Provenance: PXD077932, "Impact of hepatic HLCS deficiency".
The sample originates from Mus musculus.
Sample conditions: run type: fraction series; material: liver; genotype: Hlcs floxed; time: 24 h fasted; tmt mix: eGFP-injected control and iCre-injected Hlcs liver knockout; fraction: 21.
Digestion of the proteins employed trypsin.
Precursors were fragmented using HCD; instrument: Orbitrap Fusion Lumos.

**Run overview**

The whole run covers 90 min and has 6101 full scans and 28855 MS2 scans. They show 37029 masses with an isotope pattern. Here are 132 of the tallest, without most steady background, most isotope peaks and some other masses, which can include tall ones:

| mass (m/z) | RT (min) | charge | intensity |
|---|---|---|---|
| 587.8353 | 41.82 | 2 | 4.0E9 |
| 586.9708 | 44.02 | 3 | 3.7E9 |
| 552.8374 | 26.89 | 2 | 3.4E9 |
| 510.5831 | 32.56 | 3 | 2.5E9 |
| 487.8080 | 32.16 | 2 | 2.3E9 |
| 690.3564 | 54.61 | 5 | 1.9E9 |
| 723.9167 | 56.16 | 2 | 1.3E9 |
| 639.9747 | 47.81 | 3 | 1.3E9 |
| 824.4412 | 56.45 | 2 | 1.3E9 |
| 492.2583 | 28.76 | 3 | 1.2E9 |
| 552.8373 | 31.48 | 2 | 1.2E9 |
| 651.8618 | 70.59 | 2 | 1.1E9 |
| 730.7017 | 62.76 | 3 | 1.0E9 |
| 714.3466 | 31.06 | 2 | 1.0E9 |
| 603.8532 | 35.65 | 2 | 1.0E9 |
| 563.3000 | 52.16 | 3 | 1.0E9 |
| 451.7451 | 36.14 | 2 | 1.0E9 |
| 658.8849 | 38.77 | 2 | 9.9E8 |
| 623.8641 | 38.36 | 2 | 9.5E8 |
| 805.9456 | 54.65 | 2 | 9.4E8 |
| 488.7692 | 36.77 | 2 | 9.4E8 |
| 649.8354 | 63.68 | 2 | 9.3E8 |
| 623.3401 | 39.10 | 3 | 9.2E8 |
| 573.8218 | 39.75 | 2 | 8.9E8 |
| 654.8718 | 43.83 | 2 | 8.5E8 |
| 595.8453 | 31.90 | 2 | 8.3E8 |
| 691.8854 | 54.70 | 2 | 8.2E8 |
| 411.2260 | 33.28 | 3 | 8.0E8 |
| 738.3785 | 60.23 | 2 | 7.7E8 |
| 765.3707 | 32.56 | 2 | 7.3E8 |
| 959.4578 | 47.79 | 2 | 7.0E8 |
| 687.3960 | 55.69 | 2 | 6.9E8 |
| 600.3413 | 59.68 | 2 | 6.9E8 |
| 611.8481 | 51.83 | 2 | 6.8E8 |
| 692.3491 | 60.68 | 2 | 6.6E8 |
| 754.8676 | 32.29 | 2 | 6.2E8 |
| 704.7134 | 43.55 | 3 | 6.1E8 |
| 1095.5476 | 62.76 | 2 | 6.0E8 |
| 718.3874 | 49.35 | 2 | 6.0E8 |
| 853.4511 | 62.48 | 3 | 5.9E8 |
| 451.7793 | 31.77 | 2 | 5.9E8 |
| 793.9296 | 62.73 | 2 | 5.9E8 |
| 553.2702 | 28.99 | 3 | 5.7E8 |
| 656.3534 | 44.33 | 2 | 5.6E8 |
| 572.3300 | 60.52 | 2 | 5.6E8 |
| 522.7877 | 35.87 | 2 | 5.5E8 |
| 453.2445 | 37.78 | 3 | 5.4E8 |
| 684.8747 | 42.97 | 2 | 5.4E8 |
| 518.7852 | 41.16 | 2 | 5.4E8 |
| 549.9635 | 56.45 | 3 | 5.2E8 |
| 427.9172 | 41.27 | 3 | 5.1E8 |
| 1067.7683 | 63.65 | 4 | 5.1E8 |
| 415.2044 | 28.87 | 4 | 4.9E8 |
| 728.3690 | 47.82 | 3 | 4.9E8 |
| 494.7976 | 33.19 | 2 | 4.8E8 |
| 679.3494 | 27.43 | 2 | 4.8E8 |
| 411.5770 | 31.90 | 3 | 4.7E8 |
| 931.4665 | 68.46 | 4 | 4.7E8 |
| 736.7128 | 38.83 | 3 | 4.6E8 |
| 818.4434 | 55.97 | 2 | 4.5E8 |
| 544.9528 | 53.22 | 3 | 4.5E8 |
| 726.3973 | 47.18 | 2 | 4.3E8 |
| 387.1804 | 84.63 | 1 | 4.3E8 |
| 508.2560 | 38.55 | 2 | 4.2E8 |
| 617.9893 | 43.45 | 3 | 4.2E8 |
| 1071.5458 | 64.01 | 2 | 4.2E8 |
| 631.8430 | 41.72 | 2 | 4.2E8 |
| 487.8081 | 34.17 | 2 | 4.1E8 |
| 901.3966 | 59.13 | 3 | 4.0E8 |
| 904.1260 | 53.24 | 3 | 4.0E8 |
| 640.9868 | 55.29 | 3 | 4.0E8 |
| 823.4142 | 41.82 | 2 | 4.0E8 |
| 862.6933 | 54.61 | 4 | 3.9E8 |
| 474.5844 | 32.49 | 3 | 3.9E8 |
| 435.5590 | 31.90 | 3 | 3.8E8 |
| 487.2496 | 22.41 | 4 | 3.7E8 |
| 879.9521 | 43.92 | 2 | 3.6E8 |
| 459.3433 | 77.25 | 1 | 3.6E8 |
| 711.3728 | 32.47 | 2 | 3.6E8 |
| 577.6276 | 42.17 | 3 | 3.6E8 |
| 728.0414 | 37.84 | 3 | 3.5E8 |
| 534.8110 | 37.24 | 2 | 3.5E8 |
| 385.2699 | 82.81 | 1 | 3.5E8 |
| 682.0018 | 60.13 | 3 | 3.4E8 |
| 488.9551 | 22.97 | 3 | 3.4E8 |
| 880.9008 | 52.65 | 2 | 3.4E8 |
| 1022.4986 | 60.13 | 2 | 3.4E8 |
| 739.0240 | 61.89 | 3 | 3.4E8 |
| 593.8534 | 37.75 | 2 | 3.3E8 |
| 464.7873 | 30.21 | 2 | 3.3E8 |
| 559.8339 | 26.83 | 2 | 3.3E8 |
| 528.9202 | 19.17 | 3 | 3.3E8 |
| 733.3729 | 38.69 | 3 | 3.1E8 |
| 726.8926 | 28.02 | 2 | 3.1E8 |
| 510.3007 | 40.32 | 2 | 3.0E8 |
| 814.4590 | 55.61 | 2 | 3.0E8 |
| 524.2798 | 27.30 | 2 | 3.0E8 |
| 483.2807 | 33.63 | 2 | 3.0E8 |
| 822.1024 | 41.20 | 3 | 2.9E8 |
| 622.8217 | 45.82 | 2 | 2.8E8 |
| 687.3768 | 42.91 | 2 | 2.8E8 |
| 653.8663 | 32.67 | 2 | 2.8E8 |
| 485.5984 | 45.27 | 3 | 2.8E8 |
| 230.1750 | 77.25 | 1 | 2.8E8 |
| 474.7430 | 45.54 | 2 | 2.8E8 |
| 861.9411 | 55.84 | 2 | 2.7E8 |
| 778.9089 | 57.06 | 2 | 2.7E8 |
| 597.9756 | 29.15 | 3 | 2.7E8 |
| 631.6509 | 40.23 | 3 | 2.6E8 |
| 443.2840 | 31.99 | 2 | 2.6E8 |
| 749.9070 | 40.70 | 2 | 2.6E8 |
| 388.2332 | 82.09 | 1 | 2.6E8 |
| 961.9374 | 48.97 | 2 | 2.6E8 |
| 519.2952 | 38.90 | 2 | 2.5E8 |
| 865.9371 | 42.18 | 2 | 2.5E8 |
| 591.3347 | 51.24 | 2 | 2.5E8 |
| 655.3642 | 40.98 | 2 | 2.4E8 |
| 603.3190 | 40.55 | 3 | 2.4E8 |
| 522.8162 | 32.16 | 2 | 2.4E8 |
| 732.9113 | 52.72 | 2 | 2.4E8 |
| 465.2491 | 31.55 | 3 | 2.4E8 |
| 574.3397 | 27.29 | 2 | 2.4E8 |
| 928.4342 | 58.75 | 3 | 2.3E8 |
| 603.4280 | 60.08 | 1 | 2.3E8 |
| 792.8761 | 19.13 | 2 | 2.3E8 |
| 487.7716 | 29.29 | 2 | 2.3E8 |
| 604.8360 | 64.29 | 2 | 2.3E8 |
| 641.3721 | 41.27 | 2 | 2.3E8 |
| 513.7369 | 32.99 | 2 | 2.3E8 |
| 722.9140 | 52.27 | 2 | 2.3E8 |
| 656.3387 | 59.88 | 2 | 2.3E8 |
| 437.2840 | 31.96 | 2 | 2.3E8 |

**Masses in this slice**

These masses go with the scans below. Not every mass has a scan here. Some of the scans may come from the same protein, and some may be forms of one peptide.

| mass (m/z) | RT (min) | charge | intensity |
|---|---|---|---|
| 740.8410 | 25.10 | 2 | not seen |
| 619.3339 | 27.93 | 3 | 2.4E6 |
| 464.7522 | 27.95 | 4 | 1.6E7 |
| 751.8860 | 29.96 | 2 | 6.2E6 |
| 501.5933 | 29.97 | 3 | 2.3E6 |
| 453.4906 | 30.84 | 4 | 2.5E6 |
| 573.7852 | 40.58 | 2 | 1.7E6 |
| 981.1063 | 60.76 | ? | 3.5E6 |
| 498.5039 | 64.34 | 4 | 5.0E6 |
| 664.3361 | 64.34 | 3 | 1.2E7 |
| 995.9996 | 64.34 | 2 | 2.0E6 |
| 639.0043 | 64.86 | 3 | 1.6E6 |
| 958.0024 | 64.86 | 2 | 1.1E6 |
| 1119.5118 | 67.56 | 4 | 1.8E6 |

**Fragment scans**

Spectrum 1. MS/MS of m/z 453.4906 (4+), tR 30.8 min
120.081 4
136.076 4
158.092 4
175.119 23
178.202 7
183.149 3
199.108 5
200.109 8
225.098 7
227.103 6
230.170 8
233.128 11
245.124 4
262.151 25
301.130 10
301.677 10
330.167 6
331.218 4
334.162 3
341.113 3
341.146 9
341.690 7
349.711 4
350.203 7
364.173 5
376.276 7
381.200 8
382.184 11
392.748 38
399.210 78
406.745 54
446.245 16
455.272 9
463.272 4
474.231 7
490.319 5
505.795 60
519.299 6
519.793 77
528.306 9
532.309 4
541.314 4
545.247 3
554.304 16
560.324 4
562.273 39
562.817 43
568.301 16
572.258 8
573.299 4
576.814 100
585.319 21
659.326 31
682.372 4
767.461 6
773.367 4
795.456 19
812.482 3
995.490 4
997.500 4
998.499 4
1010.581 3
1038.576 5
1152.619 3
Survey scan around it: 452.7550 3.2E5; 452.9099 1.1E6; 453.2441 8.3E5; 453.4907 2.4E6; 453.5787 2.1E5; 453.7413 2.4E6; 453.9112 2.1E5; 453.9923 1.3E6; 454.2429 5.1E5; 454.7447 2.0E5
Match: [TMT6plex]-TDRPLPENPYHSR (confidence 99%)
Fragment annotation: {"576.814": "b8++", "399.210": "y3+", "519.793": "b7++", "406.745": "b5++", "562.273": "y4+", "659.326": "y5+", "262.151": "y2+", "175.119": "y1+", "585.319": "b3-NH3+", "795.456": "b5-NH3+", "446.245": "b2+", "568.301": "b8-NH3++", "382.184": "y3-NH3+", "301.130": "int. YH", "301.677": "b3++", "341.146": "int. PEN", "455.272": "b6++", "381.200": "y3-H2O+", "230.170": "cleaved tag", "200.109": "y3++", "225.098": "int. HS", "341.690": "b4-NH3++", "350.203": "b4++", "227.103": "int. PE", "330.167": "y5++", "1038.576": "b7+", "199.108": "int. PE-CO", "136.076": "imm(Y)", "245.124": "y2-NH3+", "682.372": "b4-NH3+", "773.367": "y6+", "158.092": "y1-NH3+", "331.218": "b1+", "812.482": "b5+", "545.247": "y4-NH3+", "1152.619": "b8+", "1010.581": "a7+"}

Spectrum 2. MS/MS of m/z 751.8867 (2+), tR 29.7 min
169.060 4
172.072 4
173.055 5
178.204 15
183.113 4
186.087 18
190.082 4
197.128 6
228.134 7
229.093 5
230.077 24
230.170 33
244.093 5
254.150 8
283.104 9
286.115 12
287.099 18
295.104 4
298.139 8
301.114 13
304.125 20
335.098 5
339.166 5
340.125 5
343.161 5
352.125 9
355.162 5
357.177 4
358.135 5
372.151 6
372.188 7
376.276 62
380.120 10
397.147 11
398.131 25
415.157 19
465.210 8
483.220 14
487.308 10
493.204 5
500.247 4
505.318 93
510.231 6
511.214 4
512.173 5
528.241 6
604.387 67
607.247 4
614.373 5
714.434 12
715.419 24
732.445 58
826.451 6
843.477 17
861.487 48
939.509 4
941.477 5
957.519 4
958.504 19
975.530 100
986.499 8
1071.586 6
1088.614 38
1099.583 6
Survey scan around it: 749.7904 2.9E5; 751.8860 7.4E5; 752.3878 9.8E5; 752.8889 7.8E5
Match: GGDGQINEQVEK[TMT6plex] (confidence 99%)
Fragment annotation: {"975.530": "y6+", "505.318": "y2+", "604.387": "y3+", "376.276": "y1+", "732.445": "y4+", "861.487": "y5+", "1088.614": "y7+", "230.170": "cleaved tag", "398.131": "b5-NH3+", "230.077": "b3+", "715.419": "y4-NH3+", "958.504": "y6-NH3+", "415.157": "b5+", "287.099": "b4+", "186.087": "int. GQ", "843.477": "y5-H2O+", "301.114": "int. DGQ", "714.434": "y4-H2O+", "397.147": "b5-H2O+", "487.308": "y2-H2O+", "228.134": "int. IN", "1071.586": "y7-NH3+", "528.241": "b6+", "510.231": "b6-H2O+", "372.151": "int. NEQ", "339.166": "int. INE-H2O", "244.093": "int. NE", "173.055": "int. GD", "358.135": "int. GDGQ", "357.177": "int. INE", "500.247": "a6+", "511.214": "b6-NH3+", "957.519": "y6-H2O+"}

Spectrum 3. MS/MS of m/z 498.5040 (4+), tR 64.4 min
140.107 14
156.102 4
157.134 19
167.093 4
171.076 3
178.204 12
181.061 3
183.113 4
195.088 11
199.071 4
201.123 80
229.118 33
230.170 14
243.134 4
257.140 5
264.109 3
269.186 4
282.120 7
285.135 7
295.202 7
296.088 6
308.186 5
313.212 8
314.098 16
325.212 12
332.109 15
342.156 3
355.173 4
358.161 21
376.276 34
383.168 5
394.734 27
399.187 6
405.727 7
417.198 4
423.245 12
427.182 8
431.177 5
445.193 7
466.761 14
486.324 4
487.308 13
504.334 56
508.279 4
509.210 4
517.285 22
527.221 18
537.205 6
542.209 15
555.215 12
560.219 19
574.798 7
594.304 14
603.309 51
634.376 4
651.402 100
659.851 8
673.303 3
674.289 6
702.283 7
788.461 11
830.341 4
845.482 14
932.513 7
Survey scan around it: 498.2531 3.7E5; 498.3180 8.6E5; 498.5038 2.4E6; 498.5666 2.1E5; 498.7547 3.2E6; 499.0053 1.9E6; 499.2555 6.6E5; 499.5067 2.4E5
Match: DLESDIIGDTSGHFQK[TMT6plex] (confidence 99%)
Fragment annotation: {"651.402": "y3+", "201.123": "a2+", "504.334": "y2+", "603.309": "y9++", "376.276": "y1+", "229.118": "b2+", "394.734": "y4++", "517.285": "y7++", "358.161": "b3+", "560.219": "b5+", "314.098": "int. ESD-H2O", "542.209": "b5-H2O+", "332.109": "int. ESD", "466.761": "y6++", "845.482": "y5+", "230.170": "cleaved tag", "594.304": "y9-H2O++", "487.308": "y2-NH3+", "423.245": "y5++", "788.461": "y4+", "195.088": "int. GH", "427.182": "b4-H2O+", "659.851": "y10++", "574.798": "y8++", "445.193": "b4+", "285.135": "int. HF", "932.513": "y6+", "282.120": "int. SGH", "383.168": "int. TSGH", "257.140": "int. HF-CO", "167.093": "int. GH-CO", "243.134": "int. LE", "486.324": "y2-H2O+", "508.279": "y7-H2O++", "634.376": "y3-NH3+", "417.198": "a4+", "342.156": "int. GHF", "673.303": "b6+", "264.109": "int. SGH-H2O"}

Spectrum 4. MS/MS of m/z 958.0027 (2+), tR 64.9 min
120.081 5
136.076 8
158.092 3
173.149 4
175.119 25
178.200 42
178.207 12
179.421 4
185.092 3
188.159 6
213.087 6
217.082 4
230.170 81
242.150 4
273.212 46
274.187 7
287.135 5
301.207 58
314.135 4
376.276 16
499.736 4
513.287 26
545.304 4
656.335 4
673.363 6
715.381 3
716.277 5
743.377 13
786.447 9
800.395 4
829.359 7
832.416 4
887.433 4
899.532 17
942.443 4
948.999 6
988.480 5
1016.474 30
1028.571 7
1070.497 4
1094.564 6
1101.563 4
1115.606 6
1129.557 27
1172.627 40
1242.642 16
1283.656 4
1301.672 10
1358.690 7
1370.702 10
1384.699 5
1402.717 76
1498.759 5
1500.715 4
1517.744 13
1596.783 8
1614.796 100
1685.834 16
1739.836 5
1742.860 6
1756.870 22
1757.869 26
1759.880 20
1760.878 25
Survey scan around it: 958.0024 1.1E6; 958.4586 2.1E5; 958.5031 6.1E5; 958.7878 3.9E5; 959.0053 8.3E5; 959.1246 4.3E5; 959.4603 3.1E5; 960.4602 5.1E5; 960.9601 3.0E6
Match: [TMT6plex]-APDTEGSELLQQLER (confidence 99%)
Fragment annotation: {"1614.796": "y14+", "230.170": "cleaved tag", "1402.717": "y12+", "301.207": "b1+", "273.212": "a1+", "1172.627": "y10+", "1016.474": "b8+", "1129.557": "b9+", "513.287": "b3+", "175.119": "y1+", "899.532": "y7+", "1242.642": "b10+", "743.377": "b5+", "1517.744": "y13+", "1301.672": "y11+", "1370.702": "b11+", "786.447": "y6+", "1596.783": "y14-H2O+", "1028.571": "y8+", "948.999": "precursor-H2O++", "213.087": "int. PD", "1115.606": "y9+", "673.363": "y5+", "988.480": "a8+", "1498.759": "b12+", "1384.699": "y12-H2O+", "287.135": "y2-NH3+", "887.433": "b7+", "314.135": "int. PDT", "656.335": "y5-NH3+", "800.395": "b6+", "242.150": "int. LQ", "545.304": "y4+", "1283.656": "y11-H2O+", "1101.563": "a9+", "217.082": "int. DT", "1500.715": "y13-NH3+", "715.381": "a5+", "185.092": "int. PD-CO", "158.092": "y1-NH3+"}

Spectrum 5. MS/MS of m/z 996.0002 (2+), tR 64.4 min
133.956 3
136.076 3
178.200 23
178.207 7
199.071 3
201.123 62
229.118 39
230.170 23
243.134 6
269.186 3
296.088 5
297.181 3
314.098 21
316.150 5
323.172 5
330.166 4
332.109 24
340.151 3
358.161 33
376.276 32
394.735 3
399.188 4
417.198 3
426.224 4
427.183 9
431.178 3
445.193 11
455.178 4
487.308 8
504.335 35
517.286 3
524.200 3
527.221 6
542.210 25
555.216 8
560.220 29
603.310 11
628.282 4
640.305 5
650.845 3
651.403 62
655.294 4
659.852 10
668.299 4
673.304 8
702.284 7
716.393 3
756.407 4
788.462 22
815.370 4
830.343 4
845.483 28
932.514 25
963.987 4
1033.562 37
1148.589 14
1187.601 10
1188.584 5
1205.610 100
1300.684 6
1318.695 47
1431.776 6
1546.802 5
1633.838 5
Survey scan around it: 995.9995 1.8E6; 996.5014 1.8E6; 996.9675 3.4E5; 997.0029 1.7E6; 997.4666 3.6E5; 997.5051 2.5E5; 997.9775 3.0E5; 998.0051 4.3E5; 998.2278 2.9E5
The same neutral mass as scan 3, in a different charge state and at about the same time. Shared peaks include that scan's y1+, y2+, y3+, y4+, y5+, y6+, y9++ and y10++.
Match: DLESDIIGDTSGHFQK[TMT6plex] (confidence 99%)
Fragment annotation: {"1205.610": "y9+", "651.403": "y3+", "201.123": "a2+", "1318.695": "y10+", "229.118": "b2+", "1033.562": "y7+", "504.335": "y2+", "358.161": "b3+", "376.276": "y1+", "560.220": "b5+", "845.483": "y5+", "542.210": "b5-H2O+", "932.514": "y6+", "332.109": "int. ESD", "230.170": "cleaved tag", "788.462": "y4+", "314.098": "int. ESD-H2O", "1148.589": "y8+", "603.310": "y9++", "445.193": "b4+", "659.852": "y10++", "1187.601": "y9-H2O+", "427.183": "b4-H2O+", "673.304": "b6+", "487.308": "y2-NH3+", "1300.684": "y10-H2O+", "1431.776": "y11+", "243.134": "int. LE", "316.150": "int. SDI", "1633.838": "y13+", "1188.584": "y9-NH3+", "1546.802": "y12+", "330.166": "a3+", "655.294": "b6-H2O+", "417.198": "a4+", "716.393": "y11++", "340.151": "b3-H2O+", "650.845": "y10-H2O++"}

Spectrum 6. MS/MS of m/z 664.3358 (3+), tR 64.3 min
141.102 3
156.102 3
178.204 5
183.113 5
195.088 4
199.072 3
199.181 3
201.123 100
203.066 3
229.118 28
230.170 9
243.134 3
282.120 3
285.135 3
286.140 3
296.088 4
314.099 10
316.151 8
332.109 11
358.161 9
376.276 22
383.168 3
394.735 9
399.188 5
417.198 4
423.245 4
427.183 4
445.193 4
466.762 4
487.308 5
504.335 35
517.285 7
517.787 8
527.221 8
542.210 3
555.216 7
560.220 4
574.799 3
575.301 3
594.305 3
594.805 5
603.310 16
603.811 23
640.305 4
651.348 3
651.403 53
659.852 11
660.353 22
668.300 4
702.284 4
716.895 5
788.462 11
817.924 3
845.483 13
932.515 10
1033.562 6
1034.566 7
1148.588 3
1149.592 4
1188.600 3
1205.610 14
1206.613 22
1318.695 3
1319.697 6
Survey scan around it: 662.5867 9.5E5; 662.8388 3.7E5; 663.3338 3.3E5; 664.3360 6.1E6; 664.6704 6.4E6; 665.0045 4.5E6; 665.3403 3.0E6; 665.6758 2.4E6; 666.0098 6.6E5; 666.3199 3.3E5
Same neutral mass as scan 5, at another charge and at about the same time. The peaks in common include scan 5's y5+, y6+, y7+, y8+, y9+, y9++, y10+ and y10++.
Match: DLESDIIGDTSGHFQK[TMT6plex] (confidence 99%)
Fragment annotation: {"201.123": "a2+", "651.403": "y3+", "504.335": "y2+", "229.118": "b2+", "603.811": "y9++ 13C", "376.276": "y1+", "603.310": "y9++", "1205.610": "y9+", "845.483": "y5+", "659.852": "y10++", "788.462": "y4+", "332.109": "int. ESD", "932.515": "y6+", "314.099": "int. ESD-H2O", "358.161": "b3+", "230.170": "cleaved tag", "394.735": "y4++", "517.787": "y7++ 13C", "316.151": "int. SDI", "517.285": "y7++", "1034.566": "y7+ 13C", "1033.562": "y7+", "487.308": "y2-NH3+", "560.220": "b5+", "466.762": "y6++", "417.198": "a4+", "195.088": "int. GH", "423.245": "y5++", "445.193": "b4+", "427.183": "b4-H2O+", "575.301": "y8++ 13C", "282.120": "int. SGH", "286.140": "int. IGD", "542.210": "b5-H2O+", "594.305": "y9-H2O++", "1318.695": "y10+", "574.799": "y8++", "203.066": "int. SD", "285.135": "int. HF", "383.168": "int. TSGH", "243.134": "int. LE", "1148.588": "y8+"}

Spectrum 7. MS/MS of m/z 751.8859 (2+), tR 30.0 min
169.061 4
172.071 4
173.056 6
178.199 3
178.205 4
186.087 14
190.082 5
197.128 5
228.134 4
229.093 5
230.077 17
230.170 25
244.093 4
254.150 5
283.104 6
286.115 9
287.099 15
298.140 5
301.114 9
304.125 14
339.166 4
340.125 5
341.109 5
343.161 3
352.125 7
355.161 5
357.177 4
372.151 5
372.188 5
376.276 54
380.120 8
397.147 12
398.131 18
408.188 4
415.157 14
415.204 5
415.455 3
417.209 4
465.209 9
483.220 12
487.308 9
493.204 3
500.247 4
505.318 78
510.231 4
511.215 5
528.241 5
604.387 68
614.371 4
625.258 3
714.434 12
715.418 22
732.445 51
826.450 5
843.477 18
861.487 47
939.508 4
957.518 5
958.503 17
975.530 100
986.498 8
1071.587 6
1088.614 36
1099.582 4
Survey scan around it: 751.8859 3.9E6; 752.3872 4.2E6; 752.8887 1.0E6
Same precursor as scan 2 and at about the same time. The peaks in common include that scan's b6+, y1+, y2+, y3+, y4+, y5+, y6+ and y7+.
Match: GGDGQINEQVEK[TMT6plex] (confidence 99%)
Fragment annotation: {"975.530": "y6+", "505.318": "y2+", "604.387": "y3+", "376.276": "y1+", "732.445": "y4+", "861.487": "y5+", "1088.614": "y7+", "230.170": "cleaved tag", "715.418": "y4-NH3+", "398.131": "b5-NH3+", "843.477": "y5-H2O+", "230.077": "b3+", "958.503": "y6-NH3+", "287.099": "b4+", "186.087": "int. GQ", "415.157": "b5+", "714.434": "y4-H2O+", "397.147": "b5-H2O+", "487.308": "y2-H2O+", "301.114": "int. DGQ", "173.056": "int. GD", "1071.587": "y7-NH3+", "528.241": "b6+", "372.151": "int. NEQ", "957.518": "y6-H2O+", "511.215": "b6-NH3+", "500.247": "a6+", "510.231": "b6-H2O+", "244.093": "int. NE", "339.166": "int. INE-H2O", "228.134": "int. IN", "357.177": "int. INE", "625.258": "b7-NH3+"}

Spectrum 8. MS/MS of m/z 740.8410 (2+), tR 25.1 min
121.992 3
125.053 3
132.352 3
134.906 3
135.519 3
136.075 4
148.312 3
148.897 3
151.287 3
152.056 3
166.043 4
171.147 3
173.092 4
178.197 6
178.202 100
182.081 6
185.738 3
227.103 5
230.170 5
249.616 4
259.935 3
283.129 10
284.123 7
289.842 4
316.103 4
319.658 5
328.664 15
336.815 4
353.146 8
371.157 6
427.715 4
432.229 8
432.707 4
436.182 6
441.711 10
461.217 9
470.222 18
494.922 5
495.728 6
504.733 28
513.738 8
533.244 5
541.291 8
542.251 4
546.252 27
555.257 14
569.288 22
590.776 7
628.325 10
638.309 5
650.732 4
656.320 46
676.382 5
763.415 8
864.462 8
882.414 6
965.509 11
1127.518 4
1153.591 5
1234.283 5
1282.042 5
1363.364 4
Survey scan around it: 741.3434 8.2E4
Match: [TMT6plex]-DSHSPEGSTATY (confidence 99%)
Fragment annotation: {"656.320": "b4+", "504.733": "b8-H2O++", "569.288": "b3+", "470.222": "b7++", "555.257": "b9-H2O++", "441.711": "b6++", "628.325": "a4+", "283.129": "y2+", "461.217": "b7-H2O++", "432.229": "b2+", "513.738": "b8++", "541.291": "a3+", "590.776": "b10-H2O++", "284.123": "int. PEG", "882.414": "b6+", "182.081": "y1+", "371.157": "int. SPEG", "230.170": "cleaved tag", "638.309": "b4-H2O+", "542.251": "y5+", "136.075": "imm(Y)", "1127.518": "b9+", "432.707": "b6-H2O++"}

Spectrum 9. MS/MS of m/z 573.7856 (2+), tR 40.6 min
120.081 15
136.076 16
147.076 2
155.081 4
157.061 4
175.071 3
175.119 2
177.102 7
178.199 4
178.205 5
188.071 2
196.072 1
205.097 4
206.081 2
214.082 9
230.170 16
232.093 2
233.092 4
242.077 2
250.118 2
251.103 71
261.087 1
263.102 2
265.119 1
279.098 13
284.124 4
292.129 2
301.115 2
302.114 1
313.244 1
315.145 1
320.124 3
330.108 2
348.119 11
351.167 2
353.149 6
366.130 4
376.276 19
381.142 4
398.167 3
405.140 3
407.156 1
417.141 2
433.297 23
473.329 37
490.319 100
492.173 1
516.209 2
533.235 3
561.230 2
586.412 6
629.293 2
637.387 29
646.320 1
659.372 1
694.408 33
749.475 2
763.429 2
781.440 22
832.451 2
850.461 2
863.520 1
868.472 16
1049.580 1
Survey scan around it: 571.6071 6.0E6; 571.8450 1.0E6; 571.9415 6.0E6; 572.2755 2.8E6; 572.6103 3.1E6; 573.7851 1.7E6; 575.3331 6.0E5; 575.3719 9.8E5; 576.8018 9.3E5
Match: DYSSGFGGK[TMT6plex] (confidence 99%)
Fragment annotation: {"490.319": "y3+", "251.103": "a2+", "694.408": "y5+", "637.387": "y4+", "433.297": "y2+", "781.440": "y6+", "376.276": "y1+", "230.170": "cleaved tag", "136.076": "imm(Y)", "868.472": "y7+", "120.081": "imm(F)", "279.098": "b2+", "348.119": "b3-H2O+", "214.082": "int. SSG-H2O", "177.102": "int. GF-CO", "205.097": "int. GF", "157.061": "int. SS-H2O", "366.130": "b3+", "175.071": "int. SS", "763.429": "y6-H2O+", "850.461": "y7-H2O+", "147.076": "int. SS-CO", "232.093": "int. SSG", "292.129": "int. SGF", "492.173": "b5-H2O+", "261.087": "b2-H2O+"}

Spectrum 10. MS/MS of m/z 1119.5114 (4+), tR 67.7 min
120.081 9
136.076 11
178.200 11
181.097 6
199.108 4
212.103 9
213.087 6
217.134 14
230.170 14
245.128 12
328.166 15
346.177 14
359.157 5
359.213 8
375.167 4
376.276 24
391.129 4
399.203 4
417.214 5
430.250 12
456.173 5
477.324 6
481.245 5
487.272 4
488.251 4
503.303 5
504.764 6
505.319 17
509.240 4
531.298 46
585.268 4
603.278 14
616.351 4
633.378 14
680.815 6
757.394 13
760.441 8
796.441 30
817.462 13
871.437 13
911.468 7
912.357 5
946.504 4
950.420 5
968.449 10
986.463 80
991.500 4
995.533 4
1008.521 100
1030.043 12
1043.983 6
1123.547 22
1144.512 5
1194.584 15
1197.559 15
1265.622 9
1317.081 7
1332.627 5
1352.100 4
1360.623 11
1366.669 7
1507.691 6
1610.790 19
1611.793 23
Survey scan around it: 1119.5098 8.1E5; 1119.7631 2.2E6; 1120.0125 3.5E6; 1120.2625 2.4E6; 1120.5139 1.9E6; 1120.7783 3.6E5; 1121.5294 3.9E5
Match: [TMT6plex]-EATPENDPNYFM[Oxidation]NEPTFYTSDGVPFTAADPDYQEK[TMT6plex] (confidence 99%)
Fragment annotation: {"1008.521": "y6+", "986.463": "b7+", "531.298": "b3+", "796.441": "y4+", "376.276": "y1+", "1611.793": "y12+ 13C", "1123.547": "y7+", "1610.790": "y12+", "505.319": "y2+", "1194.584": "y8+", "328.166": "int. PTF-H2O", "1197.559": "b9+", "603.278": "int. PFTAAD", "346.177": "int. PTF", "217.134": "int. PF-CO", "633.378": "y3+", "230.170": "cleaved tag", "871.437": "b6+", "757.394": "b5+", "245.128": "int. PF", "430.250": "b2+", "136.076": "imm(Y)", "1360.623": "b10+", "968.449": "b7-H2O+", "120.081": "imm(F)", "1265.622": "y9+", "212.103": "int. PN", "359.213": "b1+", "911.468": "y5+", "1366.669": "y10+", "181.097": "int. TP-H2O", "1507.691": "b11+", "504.764": "y6++", "213.087": "int. DP", "1332.627": "a10+", "359.157": "int. SDGV", "503.303": "a3+", "456.173": "int. PEND", "417.214": "int. PFTA", "375.167": "int. PNY", "488.251": "int. PFTAA", "199.108": "int. TP", "509.240": "int. PTFY", "391.129": "int. M[Oxidation]NE", "991.500": "y6-NH3+", "616.351": "y3-NH3+"}

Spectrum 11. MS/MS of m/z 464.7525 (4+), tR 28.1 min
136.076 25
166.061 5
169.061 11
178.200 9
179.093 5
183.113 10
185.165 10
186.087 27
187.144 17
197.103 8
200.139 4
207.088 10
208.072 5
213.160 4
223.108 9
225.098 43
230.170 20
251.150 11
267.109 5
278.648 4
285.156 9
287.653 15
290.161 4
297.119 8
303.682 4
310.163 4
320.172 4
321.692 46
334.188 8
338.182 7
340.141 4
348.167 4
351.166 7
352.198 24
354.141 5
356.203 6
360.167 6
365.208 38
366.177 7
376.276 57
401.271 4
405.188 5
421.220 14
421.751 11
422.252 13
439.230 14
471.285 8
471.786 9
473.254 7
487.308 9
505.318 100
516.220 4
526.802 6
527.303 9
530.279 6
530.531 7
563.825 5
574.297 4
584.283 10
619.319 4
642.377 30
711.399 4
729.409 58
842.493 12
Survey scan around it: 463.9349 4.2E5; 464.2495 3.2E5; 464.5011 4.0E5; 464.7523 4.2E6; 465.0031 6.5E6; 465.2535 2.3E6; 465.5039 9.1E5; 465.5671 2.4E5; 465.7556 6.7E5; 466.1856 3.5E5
Match: TIHSYQGQVISHEK[TMT6plex] (confidence 99%)
Fragment annotation: {"505.318": "y2+", "729.409": "y4+", "376.276": "y1+", "321.692": "y3++", "225.098": "int. HS", "365.208": "y4++", "642.377": "y3+", "186.087": "int. QG", "136.076": "imm(Y)", "352.198": "b3+", "230.170": "cleaved tag", "187.144": "a2+", "439.230": "b4+", "421.220": "b4-H2O+", "842.493": "y5+", "251.150": "int. IH", "421.751": "y5++", "185.165": "int. VI-CO", "207.088": "int. HS-H2O", "584.283": "b5-H2O+", "471.786": "y6++ 13C", "487.308": "y2-H2O+", "285.156": "int. GQV", "471.285": "y6++", "197.103": "int. HS-CO", "334.188": "b3-H2O+", "338.182": "int. IHS", "526.802": "y7-NH3++", "356.203": "y4-H2O++", "267.109": "int. HE", "563.825": "y8++", "354.141": "int. SHE", "213.160": "int. VI", "711.399": "y4-H2O+", "320.172": "int. IHS-H2O", "516.220": "int. HSYQ"}

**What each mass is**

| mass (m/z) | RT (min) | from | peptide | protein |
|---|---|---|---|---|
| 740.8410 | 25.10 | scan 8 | [TMT6plex]-DSHSPEGSTATY | Pex14 |
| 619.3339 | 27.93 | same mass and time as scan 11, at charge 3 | TIHSYQGQVISHEK[TMT6plex] | Mia2 |
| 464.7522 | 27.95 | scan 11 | TIHSYQGQVISHEK[TMT6plex] | Mia2 |
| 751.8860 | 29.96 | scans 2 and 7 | GGDGQINEQVEK[TMT6plex] | Pex14 |
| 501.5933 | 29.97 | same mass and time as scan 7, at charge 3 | GGDGQINEQVEK[TMT6plex] | Pex14 |
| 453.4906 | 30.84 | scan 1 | [TMT6plex]-TDRPLPENPYHSR | Ndufa8 |
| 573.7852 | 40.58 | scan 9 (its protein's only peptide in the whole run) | DYSSGFGGK[TMT6plex] | Cttn (rests on one peptide) |
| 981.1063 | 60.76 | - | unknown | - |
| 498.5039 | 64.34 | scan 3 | DLESDIIGDTSGHFQK[TMT6plex] | Anxa6 |
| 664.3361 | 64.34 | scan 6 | DLESDIIGDTSGHFQK[TMT6plex] | Anxa6 |
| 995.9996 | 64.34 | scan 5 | DLESDIIGDTSGHFQK[TMT6plex] | Anxa6 |
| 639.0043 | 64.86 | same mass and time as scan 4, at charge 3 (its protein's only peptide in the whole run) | [TMT6plex]-APDTEGSELLQQLER | Ciao3 (rests on one peptide) |
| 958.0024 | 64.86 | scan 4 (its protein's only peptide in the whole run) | [TMT6plex]-APDTEGSELLQQLER | Ciao3 (rests on one peptide) |
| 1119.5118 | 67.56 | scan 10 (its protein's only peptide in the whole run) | [TMT6plex]-EATPENDPNYFM[Oxidation]NEPTFYTSDGVPFTAADPDYQEK[TMT6plex] | Paip1 (rests on one peptide) |

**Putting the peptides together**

- Scans 2, 7 and 8: 2 peptides of Peroxisomal membrane protein PEX14 (Pex14, Q9R0A0). These scans cover residues 279-290 and 351-362 of its 376 residues.